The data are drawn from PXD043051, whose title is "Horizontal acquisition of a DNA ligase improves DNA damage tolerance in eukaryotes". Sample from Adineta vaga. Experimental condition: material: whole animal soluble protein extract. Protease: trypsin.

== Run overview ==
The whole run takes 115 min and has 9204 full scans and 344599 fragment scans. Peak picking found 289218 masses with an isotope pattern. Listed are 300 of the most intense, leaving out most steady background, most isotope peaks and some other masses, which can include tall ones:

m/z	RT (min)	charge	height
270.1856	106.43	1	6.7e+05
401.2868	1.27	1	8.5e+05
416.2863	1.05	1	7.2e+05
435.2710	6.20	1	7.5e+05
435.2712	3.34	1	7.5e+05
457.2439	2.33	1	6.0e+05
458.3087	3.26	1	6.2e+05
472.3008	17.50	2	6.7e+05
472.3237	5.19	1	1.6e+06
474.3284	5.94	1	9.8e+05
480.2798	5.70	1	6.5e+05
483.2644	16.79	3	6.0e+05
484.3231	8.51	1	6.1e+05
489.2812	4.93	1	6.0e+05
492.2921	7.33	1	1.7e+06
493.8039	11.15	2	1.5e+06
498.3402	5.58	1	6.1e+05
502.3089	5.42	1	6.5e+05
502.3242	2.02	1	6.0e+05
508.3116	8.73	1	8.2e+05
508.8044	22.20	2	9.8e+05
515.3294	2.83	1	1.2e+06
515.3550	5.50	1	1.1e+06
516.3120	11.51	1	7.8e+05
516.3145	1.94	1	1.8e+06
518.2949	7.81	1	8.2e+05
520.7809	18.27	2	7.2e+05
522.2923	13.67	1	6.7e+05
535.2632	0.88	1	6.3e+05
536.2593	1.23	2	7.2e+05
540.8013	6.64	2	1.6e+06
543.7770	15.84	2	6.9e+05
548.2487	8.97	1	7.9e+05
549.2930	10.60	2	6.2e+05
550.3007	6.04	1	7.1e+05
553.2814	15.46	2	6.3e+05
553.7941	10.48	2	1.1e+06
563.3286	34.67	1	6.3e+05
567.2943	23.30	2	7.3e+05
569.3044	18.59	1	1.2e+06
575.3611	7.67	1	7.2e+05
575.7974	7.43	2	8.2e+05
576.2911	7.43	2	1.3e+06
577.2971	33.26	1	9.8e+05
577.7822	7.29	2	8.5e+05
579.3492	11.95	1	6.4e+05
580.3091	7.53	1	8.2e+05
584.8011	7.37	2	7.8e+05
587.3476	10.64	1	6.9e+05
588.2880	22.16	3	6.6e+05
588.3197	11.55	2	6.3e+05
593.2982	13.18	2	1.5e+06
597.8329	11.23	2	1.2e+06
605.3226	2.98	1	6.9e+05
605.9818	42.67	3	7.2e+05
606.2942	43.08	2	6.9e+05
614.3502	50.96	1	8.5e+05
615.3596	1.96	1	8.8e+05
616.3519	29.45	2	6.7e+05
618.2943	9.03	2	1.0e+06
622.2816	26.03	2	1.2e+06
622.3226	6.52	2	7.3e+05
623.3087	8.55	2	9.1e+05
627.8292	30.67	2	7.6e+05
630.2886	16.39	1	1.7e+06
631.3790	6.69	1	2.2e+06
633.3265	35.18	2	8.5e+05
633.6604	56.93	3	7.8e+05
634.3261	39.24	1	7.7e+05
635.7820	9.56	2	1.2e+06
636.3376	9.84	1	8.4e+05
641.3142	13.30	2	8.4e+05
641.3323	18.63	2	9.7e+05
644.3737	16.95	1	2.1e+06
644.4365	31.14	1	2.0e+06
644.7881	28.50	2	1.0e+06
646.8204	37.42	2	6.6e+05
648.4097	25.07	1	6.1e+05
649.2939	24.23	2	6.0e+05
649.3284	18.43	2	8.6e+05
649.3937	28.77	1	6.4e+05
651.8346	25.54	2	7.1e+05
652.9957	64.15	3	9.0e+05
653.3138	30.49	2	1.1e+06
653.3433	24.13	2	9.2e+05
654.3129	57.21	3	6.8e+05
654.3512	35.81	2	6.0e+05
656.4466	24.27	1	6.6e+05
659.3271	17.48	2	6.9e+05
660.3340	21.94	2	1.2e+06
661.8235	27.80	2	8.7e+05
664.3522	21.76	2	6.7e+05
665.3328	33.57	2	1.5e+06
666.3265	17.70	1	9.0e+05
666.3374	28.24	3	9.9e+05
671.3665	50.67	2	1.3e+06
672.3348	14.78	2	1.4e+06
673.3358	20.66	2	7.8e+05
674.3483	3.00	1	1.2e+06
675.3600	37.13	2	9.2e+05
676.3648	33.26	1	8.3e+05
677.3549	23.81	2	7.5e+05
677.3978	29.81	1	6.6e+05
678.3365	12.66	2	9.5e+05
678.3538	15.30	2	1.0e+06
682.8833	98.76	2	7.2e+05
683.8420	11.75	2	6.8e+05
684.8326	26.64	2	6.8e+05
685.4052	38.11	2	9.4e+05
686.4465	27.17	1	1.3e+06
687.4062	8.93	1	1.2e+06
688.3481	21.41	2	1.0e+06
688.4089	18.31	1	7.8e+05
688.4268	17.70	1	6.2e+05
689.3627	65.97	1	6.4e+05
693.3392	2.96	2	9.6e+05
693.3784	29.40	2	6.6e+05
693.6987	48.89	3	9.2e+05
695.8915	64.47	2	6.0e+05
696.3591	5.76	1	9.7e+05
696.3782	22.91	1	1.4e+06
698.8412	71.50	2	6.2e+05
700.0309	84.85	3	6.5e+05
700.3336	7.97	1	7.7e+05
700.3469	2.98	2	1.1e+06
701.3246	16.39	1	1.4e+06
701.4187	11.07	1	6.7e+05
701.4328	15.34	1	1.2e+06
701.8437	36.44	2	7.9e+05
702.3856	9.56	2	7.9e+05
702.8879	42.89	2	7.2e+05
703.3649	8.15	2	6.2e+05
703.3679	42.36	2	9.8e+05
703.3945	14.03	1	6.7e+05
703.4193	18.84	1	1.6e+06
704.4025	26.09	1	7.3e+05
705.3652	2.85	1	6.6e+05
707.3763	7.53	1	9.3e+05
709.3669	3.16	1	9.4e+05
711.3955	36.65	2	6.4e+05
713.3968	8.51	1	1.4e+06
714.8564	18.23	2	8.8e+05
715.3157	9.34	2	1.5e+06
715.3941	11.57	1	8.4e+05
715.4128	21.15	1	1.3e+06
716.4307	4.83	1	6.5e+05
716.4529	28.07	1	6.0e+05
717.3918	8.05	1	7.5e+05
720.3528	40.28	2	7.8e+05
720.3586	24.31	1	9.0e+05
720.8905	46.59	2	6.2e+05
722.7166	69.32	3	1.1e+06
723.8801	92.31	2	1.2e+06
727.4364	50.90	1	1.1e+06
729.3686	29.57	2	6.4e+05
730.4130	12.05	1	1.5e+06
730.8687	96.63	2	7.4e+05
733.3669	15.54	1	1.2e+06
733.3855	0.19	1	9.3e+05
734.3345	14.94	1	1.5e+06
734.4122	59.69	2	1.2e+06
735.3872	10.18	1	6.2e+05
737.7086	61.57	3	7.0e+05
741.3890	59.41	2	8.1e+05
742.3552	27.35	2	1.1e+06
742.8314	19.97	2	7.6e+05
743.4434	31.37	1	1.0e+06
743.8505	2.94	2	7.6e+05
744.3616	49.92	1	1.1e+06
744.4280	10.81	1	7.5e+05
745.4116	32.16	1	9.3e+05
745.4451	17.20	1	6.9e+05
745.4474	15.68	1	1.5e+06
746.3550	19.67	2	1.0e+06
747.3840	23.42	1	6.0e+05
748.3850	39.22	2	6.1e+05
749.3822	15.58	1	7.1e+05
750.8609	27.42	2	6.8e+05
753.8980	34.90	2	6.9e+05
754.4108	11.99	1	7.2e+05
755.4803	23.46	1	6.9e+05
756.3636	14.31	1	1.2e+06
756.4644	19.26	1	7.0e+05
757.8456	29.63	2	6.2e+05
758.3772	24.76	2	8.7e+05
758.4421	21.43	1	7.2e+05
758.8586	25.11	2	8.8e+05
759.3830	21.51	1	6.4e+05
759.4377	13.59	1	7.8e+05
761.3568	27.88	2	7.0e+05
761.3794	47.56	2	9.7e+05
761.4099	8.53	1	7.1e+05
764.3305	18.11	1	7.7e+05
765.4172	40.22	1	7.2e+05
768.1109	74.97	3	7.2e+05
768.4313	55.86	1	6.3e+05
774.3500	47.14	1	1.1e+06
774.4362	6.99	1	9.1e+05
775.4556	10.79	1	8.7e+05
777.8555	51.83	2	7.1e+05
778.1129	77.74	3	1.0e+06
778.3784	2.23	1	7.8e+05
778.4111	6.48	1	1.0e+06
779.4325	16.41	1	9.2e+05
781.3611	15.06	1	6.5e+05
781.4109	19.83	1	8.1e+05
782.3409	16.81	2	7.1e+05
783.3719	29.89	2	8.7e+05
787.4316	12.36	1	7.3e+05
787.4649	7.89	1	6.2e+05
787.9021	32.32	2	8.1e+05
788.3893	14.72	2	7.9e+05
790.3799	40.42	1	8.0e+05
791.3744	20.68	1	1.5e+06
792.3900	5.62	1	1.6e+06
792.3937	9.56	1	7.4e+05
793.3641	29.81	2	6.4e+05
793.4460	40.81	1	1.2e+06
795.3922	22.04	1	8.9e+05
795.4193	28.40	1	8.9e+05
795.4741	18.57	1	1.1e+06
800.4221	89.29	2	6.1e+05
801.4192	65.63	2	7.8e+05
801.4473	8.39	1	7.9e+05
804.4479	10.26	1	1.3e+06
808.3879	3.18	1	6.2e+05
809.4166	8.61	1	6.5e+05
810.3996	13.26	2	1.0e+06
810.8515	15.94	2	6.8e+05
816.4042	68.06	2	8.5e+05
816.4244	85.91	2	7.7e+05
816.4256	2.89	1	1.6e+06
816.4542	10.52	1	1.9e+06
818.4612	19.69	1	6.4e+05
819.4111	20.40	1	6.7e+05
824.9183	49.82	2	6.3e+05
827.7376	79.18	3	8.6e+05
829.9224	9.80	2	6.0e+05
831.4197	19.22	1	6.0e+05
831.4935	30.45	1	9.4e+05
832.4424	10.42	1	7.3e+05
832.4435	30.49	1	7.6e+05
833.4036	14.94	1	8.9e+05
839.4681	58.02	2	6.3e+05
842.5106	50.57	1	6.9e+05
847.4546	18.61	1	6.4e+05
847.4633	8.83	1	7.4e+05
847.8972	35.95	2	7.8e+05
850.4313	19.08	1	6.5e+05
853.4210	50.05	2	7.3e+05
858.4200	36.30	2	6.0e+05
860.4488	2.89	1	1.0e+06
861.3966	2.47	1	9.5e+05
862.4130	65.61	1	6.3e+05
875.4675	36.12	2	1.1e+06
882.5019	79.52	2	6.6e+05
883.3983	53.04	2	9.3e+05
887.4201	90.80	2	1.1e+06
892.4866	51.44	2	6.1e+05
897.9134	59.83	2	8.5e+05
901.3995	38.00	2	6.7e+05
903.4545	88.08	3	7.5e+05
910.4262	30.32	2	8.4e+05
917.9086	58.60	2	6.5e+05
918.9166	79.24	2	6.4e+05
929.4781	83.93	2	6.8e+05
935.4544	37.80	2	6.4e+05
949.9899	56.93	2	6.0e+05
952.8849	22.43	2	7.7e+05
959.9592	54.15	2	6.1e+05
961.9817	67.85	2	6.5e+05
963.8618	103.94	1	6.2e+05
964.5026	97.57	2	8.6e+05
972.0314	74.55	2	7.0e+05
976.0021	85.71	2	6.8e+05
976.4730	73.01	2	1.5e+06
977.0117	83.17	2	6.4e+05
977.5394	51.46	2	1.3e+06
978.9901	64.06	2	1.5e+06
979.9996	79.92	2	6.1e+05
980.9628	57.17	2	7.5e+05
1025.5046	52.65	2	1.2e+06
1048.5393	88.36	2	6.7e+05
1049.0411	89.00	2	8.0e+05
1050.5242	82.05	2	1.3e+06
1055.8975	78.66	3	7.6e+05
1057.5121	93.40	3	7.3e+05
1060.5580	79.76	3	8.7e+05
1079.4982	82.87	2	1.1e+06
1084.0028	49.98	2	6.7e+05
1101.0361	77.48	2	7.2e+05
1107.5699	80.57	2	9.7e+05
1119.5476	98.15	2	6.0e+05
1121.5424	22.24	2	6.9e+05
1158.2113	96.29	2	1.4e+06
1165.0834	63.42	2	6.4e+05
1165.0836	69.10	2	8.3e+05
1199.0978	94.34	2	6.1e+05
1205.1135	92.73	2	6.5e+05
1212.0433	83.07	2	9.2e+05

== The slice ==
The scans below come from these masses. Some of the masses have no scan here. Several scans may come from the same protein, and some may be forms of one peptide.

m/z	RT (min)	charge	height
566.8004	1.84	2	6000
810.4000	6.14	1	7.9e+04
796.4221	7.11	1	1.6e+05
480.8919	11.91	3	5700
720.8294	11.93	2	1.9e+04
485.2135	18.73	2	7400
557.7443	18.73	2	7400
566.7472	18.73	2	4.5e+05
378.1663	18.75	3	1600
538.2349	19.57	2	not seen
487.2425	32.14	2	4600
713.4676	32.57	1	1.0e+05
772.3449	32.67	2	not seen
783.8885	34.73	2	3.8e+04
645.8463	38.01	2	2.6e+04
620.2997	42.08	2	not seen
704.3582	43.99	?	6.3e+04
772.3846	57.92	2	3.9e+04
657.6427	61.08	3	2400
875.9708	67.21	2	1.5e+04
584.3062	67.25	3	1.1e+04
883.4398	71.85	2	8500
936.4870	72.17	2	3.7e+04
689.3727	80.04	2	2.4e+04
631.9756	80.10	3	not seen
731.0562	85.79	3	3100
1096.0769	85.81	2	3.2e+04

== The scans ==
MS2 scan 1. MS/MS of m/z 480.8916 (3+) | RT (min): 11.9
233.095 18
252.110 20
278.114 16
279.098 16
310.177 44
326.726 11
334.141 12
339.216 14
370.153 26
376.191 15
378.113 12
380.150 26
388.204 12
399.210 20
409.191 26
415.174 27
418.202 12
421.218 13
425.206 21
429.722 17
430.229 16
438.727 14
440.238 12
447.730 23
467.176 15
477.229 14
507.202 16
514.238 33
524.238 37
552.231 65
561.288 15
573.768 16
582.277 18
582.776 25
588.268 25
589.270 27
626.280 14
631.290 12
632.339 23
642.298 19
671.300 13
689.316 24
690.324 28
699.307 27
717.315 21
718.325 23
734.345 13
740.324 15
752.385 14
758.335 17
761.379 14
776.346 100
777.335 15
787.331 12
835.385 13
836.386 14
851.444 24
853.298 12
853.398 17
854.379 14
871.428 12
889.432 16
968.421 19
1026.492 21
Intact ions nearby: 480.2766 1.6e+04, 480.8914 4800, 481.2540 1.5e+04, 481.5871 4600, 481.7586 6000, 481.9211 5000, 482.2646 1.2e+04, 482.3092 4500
Best match: YNHHLSTYDYK, probability 99%
From: beta-glucosidase (EDS130_LOCUS11208, A0A814BJI3, Adineta ricciae)
Fragment matches: 310.18 y2, 425.21 y3, 588.27 y4, 689.32 y5, 776.35 y6, 889.43 y7, 1026.49 y8, 582.28 y9^2, 278.11 b2, 415.17 b3, 552.23 b4, 853.40 b7, 671.30 y5-18, 758.34 y6-18, 871.43 y7-18, 573.77 y9-17^2, 734.35 b6-18, 835.39 b7-18, 524.24 a4, 467.18 int(STYD), 582.78 y9^2 isotope

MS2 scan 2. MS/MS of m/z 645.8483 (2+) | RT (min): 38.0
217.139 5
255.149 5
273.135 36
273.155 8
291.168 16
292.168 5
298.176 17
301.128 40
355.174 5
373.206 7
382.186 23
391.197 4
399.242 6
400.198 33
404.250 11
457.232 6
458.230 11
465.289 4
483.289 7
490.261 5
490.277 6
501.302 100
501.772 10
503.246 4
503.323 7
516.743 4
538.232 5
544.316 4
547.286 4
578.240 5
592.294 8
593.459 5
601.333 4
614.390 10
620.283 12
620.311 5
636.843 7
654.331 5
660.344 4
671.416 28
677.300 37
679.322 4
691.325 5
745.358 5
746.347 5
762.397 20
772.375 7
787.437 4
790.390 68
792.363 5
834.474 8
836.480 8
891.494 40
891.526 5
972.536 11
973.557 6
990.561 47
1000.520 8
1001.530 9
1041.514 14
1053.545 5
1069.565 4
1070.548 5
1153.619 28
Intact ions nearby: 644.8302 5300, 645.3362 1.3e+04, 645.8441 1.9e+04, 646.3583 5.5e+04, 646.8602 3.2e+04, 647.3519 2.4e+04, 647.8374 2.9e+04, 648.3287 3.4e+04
Best match: HYVGYGLPLSGK, probability 99%
From: beta-glucosidase (EDS130_LOCUS11208, A0A814BJI3, Adineta ricciae)
Fragment matches: 291.17 y3, 404.25 y4, 501.30 y5, 614.39 y6, 671.42 y7, 834.47 y8, 891.49 y9, 990.56 y10, 1153.62 y11, 301.13 b2, 400.20 b3, 620.28 b5, 677.30 b6, 790.39 b7, 1000.52 b9, 273.16 y3-18, 483.29 y5-18, 972.54 y10-18, 382.19 b3-18, 772.38 b7-18, 1069.57 b10-18, 273.14 a2, 762.40 a7, 636.84 precursor-18^2, 298.18 int(PLS), 391.20 int(GYGL), 1001.53 b9 isotope

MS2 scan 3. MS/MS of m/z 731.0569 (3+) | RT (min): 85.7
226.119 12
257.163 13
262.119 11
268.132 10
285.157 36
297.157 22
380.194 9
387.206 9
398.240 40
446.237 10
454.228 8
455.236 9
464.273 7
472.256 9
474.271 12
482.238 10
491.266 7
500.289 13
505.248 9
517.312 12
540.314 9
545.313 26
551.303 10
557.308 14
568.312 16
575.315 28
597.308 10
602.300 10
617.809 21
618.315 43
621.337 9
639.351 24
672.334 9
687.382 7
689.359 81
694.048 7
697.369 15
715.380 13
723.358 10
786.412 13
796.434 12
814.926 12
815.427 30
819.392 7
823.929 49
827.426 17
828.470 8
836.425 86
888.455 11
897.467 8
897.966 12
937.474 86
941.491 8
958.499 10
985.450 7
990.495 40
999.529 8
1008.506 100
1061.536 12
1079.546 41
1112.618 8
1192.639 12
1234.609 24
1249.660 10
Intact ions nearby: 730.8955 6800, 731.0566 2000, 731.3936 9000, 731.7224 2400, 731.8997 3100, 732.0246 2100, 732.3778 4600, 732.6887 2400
Best match: NAVLFPQATGLAATFNTDLAR, probability 99%
From: beta-glucosidase (EDS130_LOCUS11208, A0A814BJI3, Adineta ricciae)
Fragment matches: 474.27 y4, 575.32 y5, 689.36 y6, 836.43 y7, 937.47 y8, 1008.51 y9, 1079.55 y10, 1192.64 y11, 1249.66 y12, 823.93 y16^2, 897.47 y17^2, 285.16 b3, 398.24 b4, 545.31 b5, 999.53 b10, 1112.62 b11, 557.31 y5-18, 672.33 y6-17, 819.39 y7-17, 990.50 y9-18, 1061.54 y10-18, 814.93 y16-18^2, 815.43 y16-17^2, 888.46 y17-18^2, 268.13 b3-17, 257.16 a3, 517.31 a5, 226.12 int(PQ), 262.12 int(FN), 297.16 int(PQA), 568.31 int(PQATGL), 897.97 y17^2 isotope

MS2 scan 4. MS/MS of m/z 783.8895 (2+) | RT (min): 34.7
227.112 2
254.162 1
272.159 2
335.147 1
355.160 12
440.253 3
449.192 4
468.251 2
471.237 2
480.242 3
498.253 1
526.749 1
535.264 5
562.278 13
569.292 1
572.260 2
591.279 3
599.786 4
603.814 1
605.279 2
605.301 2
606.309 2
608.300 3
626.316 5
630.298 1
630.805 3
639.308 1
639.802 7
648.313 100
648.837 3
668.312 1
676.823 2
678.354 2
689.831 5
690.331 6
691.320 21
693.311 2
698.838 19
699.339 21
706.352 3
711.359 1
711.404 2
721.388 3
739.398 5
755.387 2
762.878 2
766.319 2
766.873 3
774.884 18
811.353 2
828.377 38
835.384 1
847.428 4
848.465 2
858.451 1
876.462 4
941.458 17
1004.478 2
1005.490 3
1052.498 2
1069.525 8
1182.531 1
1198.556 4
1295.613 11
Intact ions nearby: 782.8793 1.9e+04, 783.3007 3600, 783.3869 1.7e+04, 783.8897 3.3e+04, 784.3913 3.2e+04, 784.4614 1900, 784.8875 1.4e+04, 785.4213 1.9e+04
Best match: GLTPEQLHELNC[+57.0215]R, probability 99%
From: tRNA-queuosine alpha-mannosyltransferase (XAT740_LOCUS19318, A0A814QH35, Adineta ricciae)
Fragment matches: 335.15 y2, 449.19 y3, 562.28 y4, 691.32 y5, 828.38 y6, 941.46 y7, 471.24 y7^2, 1069.53 y8, 535.26 y8^2, 1198.56 y9, 599.79 y9^2, 1295.61 y10, 648.31 y10^2, 698.84 y11^2, 755.39 y12^2, 272.16 b3, 498.25 b5, 626.32 b6, 739.40 b7, 876.46 b8, 1005.49 b9, 811.35 y6-17, 1052.50 y8-17, 526.75 y8-17^2, 591.28 y9-17^2, 639.31 y10-18^2, 639.80 y10-17^2, 689.83 y11-18^2, 690.33 y11-17^2, 480.24 b5-18, 608.30 b6-18, 721.39 b7-18, 858.45 b8-18, 711.40 a7, 848.47 a8, 774.88 precursor-18^2, 355.16 int(PEQ), 605.30 int(PEQLH), 699.34 y11^2 isotope

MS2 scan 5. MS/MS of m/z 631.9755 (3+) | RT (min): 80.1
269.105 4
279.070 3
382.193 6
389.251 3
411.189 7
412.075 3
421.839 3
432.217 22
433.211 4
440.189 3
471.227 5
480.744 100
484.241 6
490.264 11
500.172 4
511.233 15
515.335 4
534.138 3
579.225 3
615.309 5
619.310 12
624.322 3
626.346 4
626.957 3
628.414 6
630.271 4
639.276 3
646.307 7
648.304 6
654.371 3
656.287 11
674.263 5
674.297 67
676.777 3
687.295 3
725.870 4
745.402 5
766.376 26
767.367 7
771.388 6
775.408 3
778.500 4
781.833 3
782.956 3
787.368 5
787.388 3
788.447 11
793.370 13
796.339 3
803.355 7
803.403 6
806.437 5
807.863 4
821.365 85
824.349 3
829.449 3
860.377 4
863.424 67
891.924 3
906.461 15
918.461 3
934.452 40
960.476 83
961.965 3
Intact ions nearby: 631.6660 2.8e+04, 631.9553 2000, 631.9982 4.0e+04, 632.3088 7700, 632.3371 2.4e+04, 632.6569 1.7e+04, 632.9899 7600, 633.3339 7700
Best match: HMLEYFLPPFEESVR, probability 99%
From: beta-glucosidase (EDS130_LOCUS11208, A0A814BJI3, Adineta ricciae)
Fragment matches: 490.26 y4, 619.31 y5, 766.38 y6, 863.42 y7, 432.22 y7^2, 960.48 y8, 480.74 y8^2, 269.11 b2, 382.19 b3, 511.23 b4, 674.30 b5, 821.37 b6, 411.19 b6^2, 934.45 b7, 767.37 b12^2, 656.29 b5-18, 803.36 b6-18, 646.31 a5, 793.37 a6, 906.46 a7, 471.23 int(PPFE), 687.30 int(PPFEES)

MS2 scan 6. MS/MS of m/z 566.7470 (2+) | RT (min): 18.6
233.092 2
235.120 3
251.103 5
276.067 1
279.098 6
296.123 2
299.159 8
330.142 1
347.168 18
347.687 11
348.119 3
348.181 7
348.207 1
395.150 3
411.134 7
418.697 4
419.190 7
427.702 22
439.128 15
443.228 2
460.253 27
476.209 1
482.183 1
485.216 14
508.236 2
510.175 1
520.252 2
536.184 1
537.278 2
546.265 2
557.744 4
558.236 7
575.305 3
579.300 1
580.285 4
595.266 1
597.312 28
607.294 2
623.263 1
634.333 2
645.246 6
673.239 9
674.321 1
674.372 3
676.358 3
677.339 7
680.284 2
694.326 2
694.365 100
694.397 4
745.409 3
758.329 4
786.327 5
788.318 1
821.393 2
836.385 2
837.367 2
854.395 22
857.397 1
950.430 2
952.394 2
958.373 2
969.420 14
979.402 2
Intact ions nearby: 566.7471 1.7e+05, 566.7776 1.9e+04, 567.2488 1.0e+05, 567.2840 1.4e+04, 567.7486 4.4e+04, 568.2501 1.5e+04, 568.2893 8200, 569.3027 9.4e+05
Best match: YDC[+57.0215]PHLGDR, probability 99%
From: UBP-type domain-containing protein (EDS130_LOCUS21848, A0A814RU59, Adineta ricciae)
Fragment matches: 347.17 y3, 460.25 y4, 597.31 y5, 299.16 y5^2, 694.37 y6, 347.69 y6^2, 854.40 y7, 427.70 y7^2, 969.42 y8, 485.22 y8^2, 279.10 b2, 439.13 b3, 536.18 b4, 673.24 b5, 786.33 b6, 958.37 b8, 330.14 y3-17, 443.23 y4-17, 579.30 y5-18, 580.29 y5-17, 676.36 y6-18, 677.34 y6-17, 836.39 y7-18, 837.37 y7-17, 418.70 y7-18^2, 419.19 y7-17^2, 952.39 y8-17, 476.21 y8-18^2, 251.10 a2, 411.13 a3, 645.25 a5, 758.33 a6, 557.74 precursor-18^2, 558.24 precursor-17^2, 235.12 int(PH), 276.07 int(DC[+57.0215]), 395.15 int(C[+57.0215]PH), 508.24 int(C[+57.0215]PHL), 510.18 int(DC[+57.0215]PH), 520.25 int(PHLGD)

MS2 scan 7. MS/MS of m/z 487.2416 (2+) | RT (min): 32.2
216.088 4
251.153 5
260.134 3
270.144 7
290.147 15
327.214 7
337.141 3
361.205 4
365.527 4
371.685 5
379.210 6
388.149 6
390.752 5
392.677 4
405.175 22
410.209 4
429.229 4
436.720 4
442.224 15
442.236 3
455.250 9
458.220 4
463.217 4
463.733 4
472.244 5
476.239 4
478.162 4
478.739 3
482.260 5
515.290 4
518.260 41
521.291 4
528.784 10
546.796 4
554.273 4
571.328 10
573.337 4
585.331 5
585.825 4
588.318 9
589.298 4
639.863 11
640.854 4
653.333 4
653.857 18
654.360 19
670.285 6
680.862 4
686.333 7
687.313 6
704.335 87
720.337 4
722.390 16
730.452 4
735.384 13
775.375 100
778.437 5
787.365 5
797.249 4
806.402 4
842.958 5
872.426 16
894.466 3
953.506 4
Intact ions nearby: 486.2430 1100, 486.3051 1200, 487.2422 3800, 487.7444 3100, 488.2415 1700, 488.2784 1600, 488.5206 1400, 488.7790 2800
Best match: TPAWIDDR, probability 99%
From: a variant or close relative of beta-glucosidase (EDS130_LOCUS11208, A0A814BJI3, Adineta ricciae)
Fragment matches: 290.15 y2, 405.18 y3, 518.26 y4, 704.34 y5, 775.38 y6, 872.43 y7, 436.72 y7^2, 270.14 b3, 388.15 y3-17, 686.33 y5-18, 687.31 y5-17

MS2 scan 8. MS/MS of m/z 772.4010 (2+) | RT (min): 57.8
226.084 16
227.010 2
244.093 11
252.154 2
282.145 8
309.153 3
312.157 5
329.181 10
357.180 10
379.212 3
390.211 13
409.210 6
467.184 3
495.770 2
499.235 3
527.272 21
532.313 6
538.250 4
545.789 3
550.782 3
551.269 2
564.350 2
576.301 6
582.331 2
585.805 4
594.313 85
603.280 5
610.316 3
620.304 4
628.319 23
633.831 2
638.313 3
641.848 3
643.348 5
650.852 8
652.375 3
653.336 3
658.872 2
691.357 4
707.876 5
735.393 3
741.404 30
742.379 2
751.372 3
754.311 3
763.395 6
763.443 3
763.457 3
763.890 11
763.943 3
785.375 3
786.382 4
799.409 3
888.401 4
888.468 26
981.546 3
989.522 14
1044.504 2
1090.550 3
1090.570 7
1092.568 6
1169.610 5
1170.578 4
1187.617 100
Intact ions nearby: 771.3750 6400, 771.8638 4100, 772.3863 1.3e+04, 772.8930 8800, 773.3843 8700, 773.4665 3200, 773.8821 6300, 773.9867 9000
Best match: [+42.0106]-SNLPTTFLTHSQR, probability 99%
From: NADH dehydrogenase [ubiquinone] 1 beta subcomplex subunit 9 (EDS130_LOCUS26521, A0A814Y0B5, Adineta ricciae)
Fragment matches: 390.21 y3, 527.27 y4, 628.32 y5, 741.40 y6, 888.47 y7, 989.52 y8, 1090.57 y9, 545.79 y9^2, 1187.62 y10, 594.31 y10^2, 650.85 y11^2, 707.88 y12^2, 244.09 b2, 357.18 b3, 610.32 y5-18, 1169.61 y10-18, 585.81 y10-17^2, 641.85 y11-18^2, 226.08 b2-18, 538.25 b5-17, 638.31 b6-18, 785.38 b7-18, 329.18 a3, 763.40 precursor-18^2, 763.89 precursor-17^2

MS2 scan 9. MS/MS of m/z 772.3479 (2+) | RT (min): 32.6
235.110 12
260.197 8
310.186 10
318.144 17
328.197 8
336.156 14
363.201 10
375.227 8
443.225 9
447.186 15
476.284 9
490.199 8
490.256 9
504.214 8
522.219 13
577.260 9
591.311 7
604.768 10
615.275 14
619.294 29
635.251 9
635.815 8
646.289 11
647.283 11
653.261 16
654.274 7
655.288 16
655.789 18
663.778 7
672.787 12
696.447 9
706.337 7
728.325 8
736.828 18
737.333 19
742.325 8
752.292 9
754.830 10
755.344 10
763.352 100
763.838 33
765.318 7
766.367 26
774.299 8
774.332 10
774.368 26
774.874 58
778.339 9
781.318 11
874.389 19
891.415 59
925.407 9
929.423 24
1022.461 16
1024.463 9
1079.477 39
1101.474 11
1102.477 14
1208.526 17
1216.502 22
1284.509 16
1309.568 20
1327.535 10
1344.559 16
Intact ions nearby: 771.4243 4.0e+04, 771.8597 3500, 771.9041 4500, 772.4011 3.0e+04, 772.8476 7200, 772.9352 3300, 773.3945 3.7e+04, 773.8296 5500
Best match: AYTEGMQGDDLTSR, probability 90%
From: beta-glucosidase (EDS130_LOCUS11208, A0A814BJI3, Adineta ricciae)
Fragment matches: 363.20 y3, 476.28 y4, 591.31 y5, 706.34 y6, 763.35 y7, 891.42 y8, 1022.46 y9, 1079.48 y10, 1208.53 y11, 604.77 y11^2, 1309.57 y12, 655.29 y12^2, 736.83 y13^2, 235.11 b2, 336.16 b3, 522.22 b5, 653.26 b6, 781.32 b7, 874.39 y8-17, 646.29 y12-18^2, 318.14 b3-18, 447.19 b4-18, 504.21 b5-18, 635.25 b6-18, 655.79 y12^2 isotope, 737.33 y13^2 isotope

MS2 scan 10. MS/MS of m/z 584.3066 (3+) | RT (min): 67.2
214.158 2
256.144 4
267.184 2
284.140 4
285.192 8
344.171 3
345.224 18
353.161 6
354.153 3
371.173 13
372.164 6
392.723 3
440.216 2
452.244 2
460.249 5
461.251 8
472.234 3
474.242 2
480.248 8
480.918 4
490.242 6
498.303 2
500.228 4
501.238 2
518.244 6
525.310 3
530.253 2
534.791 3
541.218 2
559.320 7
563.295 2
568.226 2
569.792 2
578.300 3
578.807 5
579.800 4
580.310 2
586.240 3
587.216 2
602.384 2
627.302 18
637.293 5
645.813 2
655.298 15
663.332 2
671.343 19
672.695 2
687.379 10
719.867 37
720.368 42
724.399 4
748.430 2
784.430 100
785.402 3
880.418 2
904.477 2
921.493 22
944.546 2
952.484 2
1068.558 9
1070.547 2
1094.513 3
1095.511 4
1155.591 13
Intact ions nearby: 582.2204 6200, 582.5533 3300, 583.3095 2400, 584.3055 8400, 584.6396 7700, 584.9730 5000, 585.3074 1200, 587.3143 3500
Best match: AAGIPWSFHPQVDIGR, probability 99%
From: beta-glucosidase (EDS130_LOCUS11208, A0A814BJI3, Adineta ricciae)
Fragment matches: 345.22 y3, 460.25 y4, 559.32 y5, 687.38 y6, 784.43 y7, 392.72 y7^2, 921.49 y8, 461.25 y8^2, 1068.56 y9, 534.79 y9^2, 1155.59 y10, 578.30 y10^2, 671.34 y11^2, 719.87 y12^2, 904.48 y8-17, 452.24 y8-18^2, 569.79 y10-17^2, 256.14 int(PW-28), 284.14 int(PW), 353.16 int(PWS-18), 371.17 int(PWS), 372.16 int(SFH), 440.22 int(PQVD), 518.24 int(PWSF), 655.30 int(PWSFH), 720.37 y12^2 isotope

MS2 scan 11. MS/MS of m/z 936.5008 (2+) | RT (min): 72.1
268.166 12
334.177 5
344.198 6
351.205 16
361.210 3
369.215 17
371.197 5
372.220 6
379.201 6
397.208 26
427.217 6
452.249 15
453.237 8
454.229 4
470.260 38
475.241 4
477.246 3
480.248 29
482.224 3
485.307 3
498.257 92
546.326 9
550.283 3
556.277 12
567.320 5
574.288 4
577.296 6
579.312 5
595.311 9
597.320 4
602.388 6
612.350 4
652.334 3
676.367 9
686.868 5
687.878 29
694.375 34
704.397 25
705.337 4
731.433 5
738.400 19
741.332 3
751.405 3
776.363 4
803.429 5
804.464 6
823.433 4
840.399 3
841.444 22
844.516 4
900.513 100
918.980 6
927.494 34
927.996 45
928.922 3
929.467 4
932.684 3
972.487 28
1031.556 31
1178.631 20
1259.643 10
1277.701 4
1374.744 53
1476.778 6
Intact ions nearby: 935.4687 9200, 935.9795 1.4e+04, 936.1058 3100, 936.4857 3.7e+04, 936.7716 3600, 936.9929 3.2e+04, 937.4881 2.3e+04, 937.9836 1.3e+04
Best match: GPIETPVFMPVGTQGTLK, probability 99%
From: tRNA-queuosine alpha-mannosyltransferase (XAT740_LOCUS19318, A0A814QH35, Adineta ricciae)
Fragment matches: 546.33 y5, 704.40 y7, 900.51 y9, 1031.56 y10, 1178.63 y11, 1277.70 y12, 1374.74 y13, 687.88 y13^2, 738.40 y14^2, 268.17 b3, 397.21 b4, 498.26 b5, 595.31 b6, 694.38 b7, 841.44 b8, 972.49 b9, 379.20 b4-18, 480.25 b5-18, 577.30 b6-18, 676.37 b7-18, 823.43 b8-18, 369.22 a4, 470.26 a5, 927.49 precursor-18^2, 928.00 precursor-17^2, 344.20 int(PVF), 427.22 int(ETPV), 475.24 int(PVFM)
Likely also present: QIEQLGEDNIEQLITK [z=2] - 602.39 y5, 731.43 y6, 844.52 y7, 1259.64 y11

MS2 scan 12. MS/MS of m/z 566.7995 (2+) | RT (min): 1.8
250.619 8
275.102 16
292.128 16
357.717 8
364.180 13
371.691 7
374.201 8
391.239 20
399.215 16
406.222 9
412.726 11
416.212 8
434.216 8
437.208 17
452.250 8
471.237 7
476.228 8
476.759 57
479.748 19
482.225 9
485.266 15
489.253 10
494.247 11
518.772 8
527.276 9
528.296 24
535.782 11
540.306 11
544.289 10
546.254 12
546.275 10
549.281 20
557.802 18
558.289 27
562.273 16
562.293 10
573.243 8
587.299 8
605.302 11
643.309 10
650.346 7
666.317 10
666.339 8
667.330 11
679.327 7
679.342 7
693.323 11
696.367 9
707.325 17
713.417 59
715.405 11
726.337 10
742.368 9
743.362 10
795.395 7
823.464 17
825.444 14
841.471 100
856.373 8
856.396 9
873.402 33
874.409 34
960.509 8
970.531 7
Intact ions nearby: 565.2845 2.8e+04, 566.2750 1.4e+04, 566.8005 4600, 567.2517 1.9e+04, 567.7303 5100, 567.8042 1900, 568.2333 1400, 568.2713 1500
Best match: YQQK[+57.0215]HMLK, probability 90%
From: UBP-type domain-containing protein (EDS130_LOCUS21848, A0A814RU59, Adineta ricciae)
Fragment matches: 391.24 y3, 528.30 y4, 713.42 y5, 841.47 y6, 485.27 y7^2, 292.13 b2, 605.30 b4, 742.37 b5, 371.69 b5^2, 873.40 b6, 437.21 b6^2, 412.73 y6-17^2, 476.76 y7-17^2, 275.10 b2-17, 587.30 b4-18, 856.37 b6-17, 557.80 precursor-18^2, 558.29 precursor-17^2, 874.41 b6 isotope

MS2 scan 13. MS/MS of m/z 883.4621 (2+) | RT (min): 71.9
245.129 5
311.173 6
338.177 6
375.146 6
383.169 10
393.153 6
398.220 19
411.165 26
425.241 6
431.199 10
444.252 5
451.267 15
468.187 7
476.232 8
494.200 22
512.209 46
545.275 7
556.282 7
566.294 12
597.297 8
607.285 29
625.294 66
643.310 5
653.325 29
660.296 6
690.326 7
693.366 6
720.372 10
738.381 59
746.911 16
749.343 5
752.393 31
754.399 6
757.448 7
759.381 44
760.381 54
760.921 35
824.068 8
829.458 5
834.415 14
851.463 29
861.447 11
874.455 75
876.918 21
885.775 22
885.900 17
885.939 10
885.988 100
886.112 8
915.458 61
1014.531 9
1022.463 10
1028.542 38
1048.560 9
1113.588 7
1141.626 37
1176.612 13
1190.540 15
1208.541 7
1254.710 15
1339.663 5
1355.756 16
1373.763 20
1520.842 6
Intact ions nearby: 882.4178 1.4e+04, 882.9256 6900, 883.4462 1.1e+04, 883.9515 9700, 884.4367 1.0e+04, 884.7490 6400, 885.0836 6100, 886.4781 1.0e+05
Best match: QGDHSVLLYVSDIYR with an M+1 precursor, probability 90%
From: a variant or close relative of beta-glucosidase (EDS130_LOCUS11208, A0A814BJI3, Adineta ricciae)
Fragment matches: 451.27 y3, 566.29 y4, 653.33 y5, 752.39 y6, 915.46 y7, 1028.54 y8, 1141.63 y9

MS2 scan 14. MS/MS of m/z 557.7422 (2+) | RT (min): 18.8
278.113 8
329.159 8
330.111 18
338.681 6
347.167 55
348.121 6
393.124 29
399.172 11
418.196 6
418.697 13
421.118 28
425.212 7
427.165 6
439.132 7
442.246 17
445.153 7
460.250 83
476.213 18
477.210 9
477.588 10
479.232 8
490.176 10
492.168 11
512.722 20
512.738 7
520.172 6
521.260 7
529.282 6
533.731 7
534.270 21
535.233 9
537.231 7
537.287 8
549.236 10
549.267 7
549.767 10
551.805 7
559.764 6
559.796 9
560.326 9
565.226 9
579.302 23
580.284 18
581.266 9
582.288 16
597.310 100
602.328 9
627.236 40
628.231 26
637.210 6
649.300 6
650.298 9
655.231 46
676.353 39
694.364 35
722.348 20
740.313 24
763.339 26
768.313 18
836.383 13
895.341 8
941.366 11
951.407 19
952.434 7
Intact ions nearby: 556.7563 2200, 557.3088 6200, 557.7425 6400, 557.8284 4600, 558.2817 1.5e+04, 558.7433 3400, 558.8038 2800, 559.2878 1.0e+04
Best match: no reliable match

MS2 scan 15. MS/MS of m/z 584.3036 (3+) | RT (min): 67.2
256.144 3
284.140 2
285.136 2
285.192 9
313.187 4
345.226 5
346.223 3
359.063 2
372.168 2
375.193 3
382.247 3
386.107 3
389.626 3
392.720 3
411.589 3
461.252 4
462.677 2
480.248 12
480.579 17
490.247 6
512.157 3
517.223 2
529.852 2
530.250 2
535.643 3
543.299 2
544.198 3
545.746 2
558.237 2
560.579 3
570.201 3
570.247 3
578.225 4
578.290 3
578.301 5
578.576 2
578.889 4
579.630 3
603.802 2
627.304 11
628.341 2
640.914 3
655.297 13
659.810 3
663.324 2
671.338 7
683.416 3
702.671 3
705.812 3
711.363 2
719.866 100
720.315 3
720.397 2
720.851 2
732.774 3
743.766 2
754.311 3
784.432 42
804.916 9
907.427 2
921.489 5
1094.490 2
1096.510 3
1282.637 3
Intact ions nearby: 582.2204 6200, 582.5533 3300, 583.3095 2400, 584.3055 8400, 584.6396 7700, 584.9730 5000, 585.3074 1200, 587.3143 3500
The same precursor as scan 10 and at about the same time. The peaks in common include that scan's y3, y7, y7^2, y8, y8^2, y10^2, y11^2 and y12^2.
Best match: AAGIPWSFHPQVDIGR, probability 90%
From: beta-glucosidase (EDS130_LOCUS11208, A0A814BJI3, Adineta ricciae)
Fragment matches: 345.23 y3, 784.43 y7, 392.72 y7^2, 921.49 y8, 461.25 y8^2, 578.30 y10^2, 671.34 y11^2, 719.87 y12^2, 804.92 y14^2, 313.19 b4, 285.19 a4, 256.14 int(PW-28), 284.14 int(PW), 285.14 int(FH), 372.17 int(SFH), 655.30 int(PWSFH)

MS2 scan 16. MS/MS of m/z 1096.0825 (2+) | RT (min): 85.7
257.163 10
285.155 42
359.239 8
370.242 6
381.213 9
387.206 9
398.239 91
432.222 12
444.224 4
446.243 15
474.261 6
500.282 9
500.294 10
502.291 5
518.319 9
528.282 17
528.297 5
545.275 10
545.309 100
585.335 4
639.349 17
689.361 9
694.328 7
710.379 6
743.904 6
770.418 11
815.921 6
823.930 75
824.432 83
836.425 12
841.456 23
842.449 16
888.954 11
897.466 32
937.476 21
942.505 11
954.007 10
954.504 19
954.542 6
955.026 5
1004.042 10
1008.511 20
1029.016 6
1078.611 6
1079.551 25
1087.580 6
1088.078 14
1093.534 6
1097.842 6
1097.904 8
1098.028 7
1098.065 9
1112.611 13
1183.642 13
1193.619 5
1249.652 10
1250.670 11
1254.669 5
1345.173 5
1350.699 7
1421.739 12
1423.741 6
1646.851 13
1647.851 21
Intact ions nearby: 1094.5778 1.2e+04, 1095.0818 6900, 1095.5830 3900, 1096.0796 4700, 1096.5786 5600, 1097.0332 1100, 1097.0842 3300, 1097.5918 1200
Same neutral mass as scan 3, in a different charge state and at about the same time. Recurring here: scan 3's y6, y7, y8, y9, y10, y12, y16^2 and y17^2.
Best match: NAVLFPQATGLAATFNTDLAR, probability 99%
From: beta-glucosidase (EDS130_LOCUS11208, A0A814BJI3, Adineta ricciae)
Fragment matches: 359.24 y3, 474.26 y4, 689.36 y6, 836.43 y7, 937.48 y8, 1008.51 y9, 1079.55 y10, 1249.65 y12, 1350.70 y13, 1421.74 y14, 1646.85 y16, 823.93 y16^2, 897.47 y17^2, 954.01 y18^2, 285.16 b3, 398.24 b4, 545.31 b5, 770.42 b7, 841.46 b8, 942.51 b9, 1112.61 b11, 1183.64 b12, 1254.67 b13, 888.95 y17-17^2, 381.21 b4-17, 528.28 b5-17, 824.43 b8-17, 257.16 a3, 370.24 a4, 1087.58 precursor-17^2, 444.22 int(FPQA), 954.50 y18^2 isotope, 1088.08 precursor-17^2 isotope, 1647.85 y16 isotope

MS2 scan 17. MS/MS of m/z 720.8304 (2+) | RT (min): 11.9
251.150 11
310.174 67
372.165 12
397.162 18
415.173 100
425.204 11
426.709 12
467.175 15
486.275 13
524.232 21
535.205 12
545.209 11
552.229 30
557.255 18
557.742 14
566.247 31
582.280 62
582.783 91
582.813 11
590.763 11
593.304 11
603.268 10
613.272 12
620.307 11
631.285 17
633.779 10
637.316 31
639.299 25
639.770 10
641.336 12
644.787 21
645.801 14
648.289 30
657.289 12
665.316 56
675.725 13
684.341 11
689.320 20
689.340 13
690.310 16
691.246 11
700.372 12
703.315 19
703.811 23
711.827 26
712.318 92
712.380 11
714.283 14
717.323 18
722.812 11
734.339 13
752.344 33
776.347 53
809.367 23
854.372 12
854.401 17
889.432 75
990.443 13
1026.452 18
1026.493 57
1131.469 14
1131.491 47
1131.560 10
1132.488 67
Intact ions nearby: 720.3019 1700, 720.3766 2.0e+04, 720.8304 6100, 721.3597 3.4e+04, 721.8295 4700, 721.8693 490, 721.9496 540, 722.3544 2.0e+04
Same neutral mass as scan 1, at another charge and at about the same time. Shared peaks include that scan's b4, y2, y3, y5, y6, y7, y8 and y9^2.
Best match: YNHHLSTYDYK, probability 99%
From: beta-glucosidase (EDS130_LOCUS11208, A0A814BJI3, Adineta ricciae)
Fragment matches: 310.17 y2, 425.20 y3, 689.32 y5, 776.35 y6, 889.43 y7, 1026.49 y8, 582.28 y9^2, 639.30 y10^2, 415.17 b3, 552.23 b4, 665.32 b5, 752.34 b6, 1131.49 b9, 566.25 b9^2, 397.16 b3-18, 535.21 b4-17, 648.29 b5-17, 734.34 b6-18, 557.74 b9-17^2, 711.83 precursor-18^2, 712.32 precursor-17^2, 251.15 int(HL), 467.18 int(STYD)

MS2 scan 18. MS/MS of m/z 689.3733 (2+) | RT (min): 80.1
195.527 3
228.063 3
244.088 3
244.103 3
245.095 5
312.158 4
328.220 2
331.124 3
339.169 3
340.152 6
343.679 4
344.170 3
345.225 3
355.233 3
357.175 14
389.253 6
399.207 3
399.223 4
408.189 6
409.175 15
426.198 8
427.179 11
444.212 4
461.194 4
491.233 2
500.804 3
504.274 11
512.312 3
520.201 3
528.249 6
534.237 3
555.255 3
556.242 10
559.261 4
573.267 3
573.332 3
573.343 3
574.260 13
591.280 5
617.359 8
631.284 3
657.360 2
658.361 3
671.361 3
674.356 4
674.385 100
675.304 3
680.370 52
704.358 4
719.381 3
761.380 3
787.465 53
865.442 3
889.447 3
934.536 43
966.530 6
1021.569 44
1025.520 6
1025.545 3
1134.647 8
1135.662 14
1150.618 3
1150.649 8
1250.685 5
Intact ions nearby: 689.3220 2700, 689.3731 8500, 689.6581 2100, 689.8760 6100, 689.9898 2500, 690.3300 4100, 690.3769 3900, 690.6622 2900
Best match: QDLSFIGIDLTR, probability 99%
From: beta-glucosidase (EDS130_LOCUS11208, A0A814BJI3, Adineta ricciae)
Fragment matches: 389.25 y3, 504.27 y4, 617.36 y5, 674.39 y6, 787.47 y7, 934.54 y8, 1021.57 y9, 1134.65 y10, 357.18 b3, 444.21 b4, 591.28 b5, 704.36 b6, 761.38 b7, 657.36 y6-17, 339.17 b3-18, 340.15 b3-17, 426.20 b4-18, 427.18 b4-17, 573.27 b5-18, 574.26 b5-17, 680.37 precursor-18^2, 399.22 int(IGID)

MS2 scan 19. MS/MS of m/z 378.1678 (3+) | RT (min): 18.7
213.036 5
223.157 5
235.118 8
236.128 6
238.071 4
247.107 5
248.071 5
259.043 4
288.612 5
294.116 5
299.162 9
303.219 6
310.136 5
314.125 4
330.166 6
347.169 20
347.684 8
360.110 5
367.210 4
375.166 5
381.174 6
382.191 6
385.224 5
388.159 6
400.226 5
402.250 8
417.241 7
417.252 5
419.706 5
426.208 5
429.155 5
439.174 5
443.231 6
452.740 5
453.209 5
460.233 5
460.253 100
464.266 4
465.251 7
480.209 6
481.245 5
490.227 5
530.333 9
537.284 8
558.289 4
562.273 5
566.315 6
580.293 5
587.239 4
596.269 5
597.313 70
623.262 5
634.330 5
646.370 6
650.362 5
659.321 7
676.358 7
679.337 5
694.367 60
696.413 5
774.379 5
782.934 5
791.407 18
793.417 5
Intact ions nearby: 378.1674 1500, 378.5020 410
Same neutral mass as scan 6, in a different charge state and at about the same time. Shared peaks include that scan's y3, y4, y5, y5^2, y6 and y6^2.
Best match: YDC[+57.0215]PHLGDR, probability 95%
From: UBP-type domain-containing protein (EDS130_LOCUS21848, A0A814RU59, Adineta ricciae)
Fragment matches: 347.17 y3, 460.25 y4, 597.31 y5, 299.16 y5^2, 694.37 y6, 347.68 y6^2, 443.23 y4-17, 676.36 y6-18, 235.12 int(PH)

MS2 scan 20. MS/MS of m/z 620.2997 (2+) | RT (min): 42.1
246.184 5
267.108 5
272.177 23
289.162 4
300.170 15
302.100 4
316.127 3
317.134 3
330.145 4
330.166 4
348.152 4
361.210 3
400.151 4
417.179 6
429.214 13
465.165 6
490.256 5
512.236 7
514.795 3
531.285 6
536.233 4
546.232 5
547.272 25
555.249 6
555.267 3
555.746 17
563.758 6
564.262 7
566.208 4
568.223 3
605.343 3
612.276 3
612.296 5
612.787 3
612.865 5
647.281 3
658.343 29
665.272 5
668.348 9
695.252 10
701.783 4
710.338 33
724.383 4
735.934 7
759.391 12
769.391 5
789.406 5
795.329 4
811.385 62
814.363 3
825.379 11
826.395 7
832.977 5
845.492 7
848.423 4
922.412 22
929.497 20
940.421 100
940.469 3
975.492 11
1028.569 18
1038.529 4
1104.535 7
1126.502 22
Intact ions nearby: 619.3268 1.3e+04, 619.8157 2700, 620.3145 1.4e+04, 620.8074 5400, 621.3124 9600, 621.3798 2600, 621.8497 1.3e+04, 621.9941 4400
Best match: LWETYGEDVK, probability 99%
From: beta-glucosidase (EDS130_LOCUS11208, A0A814BJI3, Adineta ricciae)
Fragment matches: 246.18 y2, 361.21 y3, 490.26 y4, 547.27 y5, 710.34 y6, 811.39 y7, 940.42 y8, 1126.50 y9, 563.76 y9^2, 300.17 b2, 429.21 b3, 922.41 y8-18, 555.25 y9-17^2, 272.18 a2, 302.10 int(GED), 316.13 int(WE), 417.18 int(WET), 465.17 int(YGED), 564.26 y9^2 isotope

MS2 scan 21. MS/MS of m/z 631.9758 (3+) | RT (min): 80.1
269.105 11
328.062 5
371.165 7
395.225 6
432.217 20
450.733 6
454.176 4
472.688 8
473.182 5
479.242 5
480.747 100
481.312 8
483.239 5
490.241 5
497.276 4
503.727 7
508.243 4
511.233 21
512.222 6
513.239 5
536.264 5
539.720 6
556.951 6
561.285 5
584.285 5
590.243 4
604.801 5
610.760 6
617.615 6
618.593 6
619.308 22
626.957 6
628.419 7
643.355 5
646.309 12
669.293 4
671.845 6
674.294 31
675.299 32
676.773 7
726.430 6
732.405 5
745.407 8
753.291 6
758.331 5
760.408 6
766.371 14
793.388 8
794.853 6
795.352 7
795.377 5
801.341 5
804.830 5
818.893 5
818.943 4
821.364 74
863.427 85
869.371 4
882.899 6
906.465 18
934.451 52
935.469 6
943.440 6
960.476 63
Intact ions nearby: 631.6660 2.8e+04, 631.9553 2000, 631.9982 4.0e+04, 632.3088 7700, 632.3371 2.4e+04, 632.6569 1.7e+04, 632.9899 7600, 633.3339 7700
The same precursor as scan 5 and at about the same time. Recurring here: that scan's b6, b7, y5, y6, y7, y7^2, y8 and y8^2.
Best match: HMLEYFLPPFEESVR, probability 99%
From: beta-glucosidase (EDS130_LOCUS11208, A0A814BJI3, Adineta ricciae)
Fragment matches: 619.31 y5, 766.37 y6, 863.43 y7, 432.22 y7^2, 960.48 y8, 480.75 y8^2, 269.11 b2, 511.23 b4, 674.29 b5, 821.36 b6, 934.45 b7, 943.44 y8-17, 483.24 a4, 590.24 int(PFEES)

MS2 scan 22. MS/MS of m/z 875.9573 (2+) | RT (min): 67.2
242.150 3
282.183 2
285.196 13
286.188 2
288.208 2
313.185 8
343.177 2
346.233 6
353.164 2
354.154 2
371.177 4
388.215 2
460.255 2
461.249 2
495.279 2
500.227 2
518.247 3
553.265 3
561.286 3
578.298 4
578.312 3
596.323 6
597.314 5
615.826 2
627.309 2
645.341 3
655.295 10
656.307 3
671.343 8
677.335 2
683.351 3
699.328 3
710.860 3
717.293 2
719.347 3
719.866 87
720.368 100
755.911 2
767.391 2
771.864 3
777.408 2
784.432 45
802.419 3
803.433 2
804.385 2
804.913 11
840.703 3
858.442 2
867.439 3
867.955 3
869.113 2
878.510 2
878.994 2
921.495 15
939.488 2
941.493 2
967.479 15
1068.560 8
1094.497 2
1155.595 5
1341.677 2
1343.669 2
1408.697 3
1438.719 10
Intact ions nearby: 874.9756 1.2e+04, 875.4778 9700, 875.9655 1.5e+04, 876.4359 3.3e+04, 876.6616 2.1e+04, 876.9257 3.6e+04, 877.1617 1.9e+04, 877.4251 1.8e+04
The same neutral mass as scan 10, in a different charge state and at about the same time. Shared peaks include that scan's y7, y8, y8^2, y9, y10, y10^2, y11^2 and y12^2.
Best match: AAGIPWSFHPQVDIGR, probability 99%
From: beta-glucosidase (EDS130_LOCUS11208, A0A814BJI3, Adineta ricciae)
Fragment matches: 460.26 y4, 784.43 y7, 921.50 y8, 461.25 y8^2, 1068.56 y9, 1155.60 y10, 578.30 y10^2, 1341.68 y11, 671.34 y11^2, 1438.72 y12, 719.87 y12^2, 804.91 y14^2, 313.19 b4, 596.32 b6, 683.35 b7, 967.48 b9, 767.39 y7-17, 710.86 y12-18^2, 578.31 b6-18, 939.49 a9, 867.44 precursor-17^2, 242.15 int(AGI), 655.30 int(PWSFH), 720.37 y12^2 isotope

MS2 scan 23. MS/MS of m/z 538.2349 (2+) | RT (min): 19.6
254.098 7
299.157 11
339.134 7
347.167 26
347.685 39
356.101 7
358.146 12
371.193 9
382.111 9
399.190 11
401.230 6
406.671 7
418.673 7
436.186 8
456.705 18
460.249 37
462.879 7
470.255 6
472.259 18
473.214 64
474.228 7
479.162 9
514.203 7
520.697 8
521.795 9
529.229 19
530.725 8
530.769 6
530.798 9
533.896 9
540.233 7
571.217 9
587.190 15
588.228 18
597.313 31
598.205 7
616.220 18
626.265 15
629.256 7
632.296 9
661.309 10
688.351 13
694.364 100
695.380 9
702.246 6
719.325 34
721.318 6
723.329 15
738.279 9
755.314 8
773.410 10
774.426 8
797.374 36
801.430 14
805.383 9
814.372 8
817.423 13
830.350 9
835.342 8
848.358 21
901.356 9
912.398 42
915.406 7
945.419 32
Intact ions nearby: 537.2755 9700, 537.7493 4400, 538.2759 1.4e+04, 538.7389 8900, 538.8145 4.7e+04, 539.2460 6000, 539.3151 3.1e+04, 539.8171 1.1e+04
Against scan 6, this peptide measures about 57.02 Da lighter. Recurring here: scan 6's y3, y4, y5, y5^2, y6 and y6^2. Moved by the same mass: scan 6's b3 to 382.11, b4 to 479.16, b5 to 616.22, b8 to 901.36, y7 to 797.37.
Best match: YDCPHLGDR, probability 99%
From: UBP-type domain-containing protein (EDS130_LOCUS21848, A0A814RU59, Adineta ricciae)
Fragment matches: 347.17 y3, 460.25 y4, 597.31 y5, 299.16 y5^2, 694.36 y6, 347.69 y6^2, 797.37 y7, 399.19 y7^2, 912.40 y8, 456.71 y8^2, 382.11 b3, 479.16 b4, 616.22 b5, 901.36 b8, 598.21 b5-18, 588.23 a5, 529.23 precursor-18^2

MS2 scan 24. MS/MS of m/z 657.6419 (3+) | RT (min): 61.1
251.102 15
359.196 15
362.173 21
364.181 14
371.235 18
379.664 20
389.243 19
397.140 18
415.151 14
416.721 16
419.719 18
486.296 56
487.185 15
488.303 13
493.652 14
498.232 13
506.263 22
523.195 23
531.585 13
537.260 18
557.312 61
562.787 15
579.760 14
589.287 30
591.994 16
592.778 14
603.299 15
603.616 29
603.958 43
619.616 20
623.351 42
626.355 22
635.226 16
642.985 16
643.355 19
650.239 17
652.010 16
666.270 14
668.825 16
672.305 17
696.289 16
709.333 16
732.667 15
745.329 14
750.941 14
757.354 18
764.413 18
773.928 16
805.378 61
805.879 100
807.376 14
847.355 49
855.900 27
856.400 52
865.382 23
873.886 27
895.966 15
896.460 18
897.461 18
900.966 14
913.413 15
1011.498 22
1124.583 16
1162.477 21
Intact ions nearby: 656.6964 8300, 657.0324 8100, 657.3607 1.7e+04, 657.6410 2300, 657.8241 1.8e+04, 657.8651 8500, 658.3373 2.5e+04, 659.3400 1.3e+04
Best match: YPTPDDSALDAW[+15.9949]HPLEK, probability 70%; else other, probability 30%
From: NADH dehydrogenase [ubiquinone] 1 beta subcomplex subunit 9 (EDS130_LOCUS26521, A0A814Y0B5, Adineta ricciae), if the peptide is right
Fragment matches: 389.24 y3, 486.30 y4, 623.35 y5, 896.46 y7, 1011.50 y8, 1124.58 y9, 562.79 y9^2, 805.38 y14^2, 537.26 y14^3, 855.90 y15^2, 362.17 b3, 847.36 b8, 371.24 y3-18, 415.15 int(PDDS), 805.88 y14^2 isotope, 856.40 y15^2 isotope, 897.46 y7 isotope

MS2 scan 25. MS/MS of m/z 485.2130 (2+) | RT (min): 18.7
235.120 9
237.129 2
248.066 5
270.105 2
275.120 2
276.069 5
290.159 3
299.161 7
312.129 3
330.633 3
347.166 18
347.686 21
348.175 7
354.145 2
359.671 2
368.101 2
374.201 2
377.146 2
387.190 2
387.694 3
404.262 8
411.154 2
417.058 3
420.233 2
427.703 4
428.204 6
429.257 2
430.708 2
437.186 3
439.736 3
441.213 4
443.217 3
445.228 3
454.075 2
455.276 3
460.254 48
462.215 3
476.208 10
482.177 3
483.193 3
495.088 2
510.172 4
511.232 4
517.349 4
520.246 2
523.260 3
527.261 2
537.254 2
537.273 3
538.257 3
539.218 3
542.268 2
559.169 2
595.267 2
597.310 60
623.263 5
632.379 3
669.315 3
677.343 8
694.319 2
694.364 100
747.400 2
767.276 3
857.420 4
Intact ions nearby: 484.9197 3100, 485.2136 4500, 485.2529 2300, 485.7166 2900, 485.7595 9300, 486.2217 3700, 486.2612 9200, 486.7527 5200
Against scan 23, this peptide measures about 106.04 Da lighter. Shared peaks include that scan's y3, y4, y5, y5^2, y6 and y6^2. Shifted by that mass: that scan's b3 to 276.07 (b2 here), b5 to 510.17 (b4 here).
Best match: DC[+57.0215]PHLGDR, probability 98%
From: UBP-type domain-containing protein (EDS130_LOCUS21848, A0A814RU59, Adineta ricciae)
Fragment matches: 347.17 y3, 460.25 y4, 597.31 y5, 299.16 y5^2, 694.36 y6, 347.69 y6^2, 427.70 y7^2, 276.07 b2, 510.17 b4, 623.26 b5, 312.13 b5^2, 443.22 y4-17, 290.16 y5-18^2, 677.34 y6-17, 248.07 a2, 595.27 a5, 476.21 precursor-18^2, 235.12 int(PH)

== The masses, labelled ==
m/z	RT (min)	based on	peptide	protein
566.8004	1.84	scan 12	YQQK[+57.0215]HMLK	UBP-type domain-containing protein (A0A814RU59)
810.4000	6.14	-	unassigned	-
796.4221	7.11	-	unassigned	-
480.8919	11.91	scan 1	YNHHLSTYDYK	beta-glucosidase (A0A814BJI3)
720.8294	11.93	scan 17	YNHHLSTYDYK	beta-glucosidase (A0A814BJI3)
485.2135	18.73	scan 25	DC[+57.0215]PHLGDR	UBP-type domain-containing protein (A0A814RU59)
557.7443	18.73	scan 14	unassigned	-
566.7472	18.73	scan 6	YDC[+57.0215]PHLGDR	UBP-type domain-containing protein (A0A814RU59)
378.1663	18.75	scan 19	YDC[+57.0215]PHLGDR	UBP-type domain-containing protein (A0A814RU59)
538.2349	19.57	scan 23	YDCPHLGDR	UBP-type domain-containing protein (A0A814RU59)
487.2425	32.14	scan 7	TPAWIDDR	a variant or close relative of beta-glucosidase (A0A814BJI3)
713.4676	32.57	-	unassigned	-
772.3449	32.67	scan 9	AYTEGMQGDDLTSR	beta-glucosidase (A0A814BJI3)
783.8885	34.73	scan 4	GLTPEQLHELNC[+57.0215]R	tRNA-queuosine alpha-mannosyltransferase (A0A814QH35)
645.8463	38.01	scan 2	HYVGYGLPLSGK	beta-glucosidase (A0A814BJI3)
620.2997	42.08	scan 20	LWETYGEDVK	beta-glucosidase (A0A814BJI3)
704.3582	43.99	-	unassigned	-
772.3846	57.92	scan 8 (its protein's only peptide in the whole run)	[+42.0106]-SNLPTTFLTHSQR	NADH dehydrogenase [ubiquinone] 1 beta subcomplex subunit 9 (A0A814Y0B5) (rests on one peptide)
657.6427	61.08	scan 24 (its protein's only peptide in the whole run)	YPTPDDSALDAW[+15.9949]HPLEK (uncertain)	NADH dehydrogenase [ubiquinone] 1 beta subcomplex subunit 9 (A0A814Y0B5), if the peptide is right (rests on one peptide)
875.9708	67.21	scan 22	AAGIPWSFHPQVDIGR	beta-glucosidase (A0A814BJI3)
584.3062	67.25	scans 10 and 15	AAGIPWSFHPQVDIGR	beta-glucosidase (A0A814BJI3)
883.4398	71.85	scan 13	QGDHSVLLYVSDIYR with an M+1 precursor	a variant or close relative of beta-glucosidase (A0A814BJI3)
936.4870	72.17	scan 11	GPIETPVFMPVGTQGTLK	tRNA-queuosine alpha-mannosyltransferase (A0A814QH35)
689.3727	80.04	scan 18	QDLSFIGIDLTR	beta-glucosidase (A0A814BJI3)
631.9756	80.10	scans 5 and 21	HMLEYFLPPFEESVR	beta-glucosidase (A0A814BJI3)
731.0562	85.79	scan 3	NAVLFPQATGLAATFNTDLAR	beta-glucosidase (A0A814BJI3)
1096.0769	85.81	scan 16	NAVLFPQATGLAATFNTDLAR	beta-glucosidase (A0A814BJI3)

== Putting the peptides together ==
- Scans 1, 2, 3, 5, 7, 9, 10, 13, 15, 16, 17, 18, 20, 21 and 22: 10 peptides of beta-glucosidase (EDS130_LOCUS11208, A0A814BJI3, Adineta ricciae) or of its close relatives.
- Scans 4 and 11: 2 peptides of tRNA-queuosine alpha-mannosyltransferase (XAT740_LOCUS19318, A0A814QH35, Adineta ricciae). These scans cover residues 389-419 of its 502 residues.
- Scans 6, 12, 19, 23 and 25: 3 peptides of UBP-type domain-containing protein (EDS130_LOCUS21848, A0A814RU59, Adineta ricciae). These scans cover residues 41-49 and 92-99 of its 143 residues.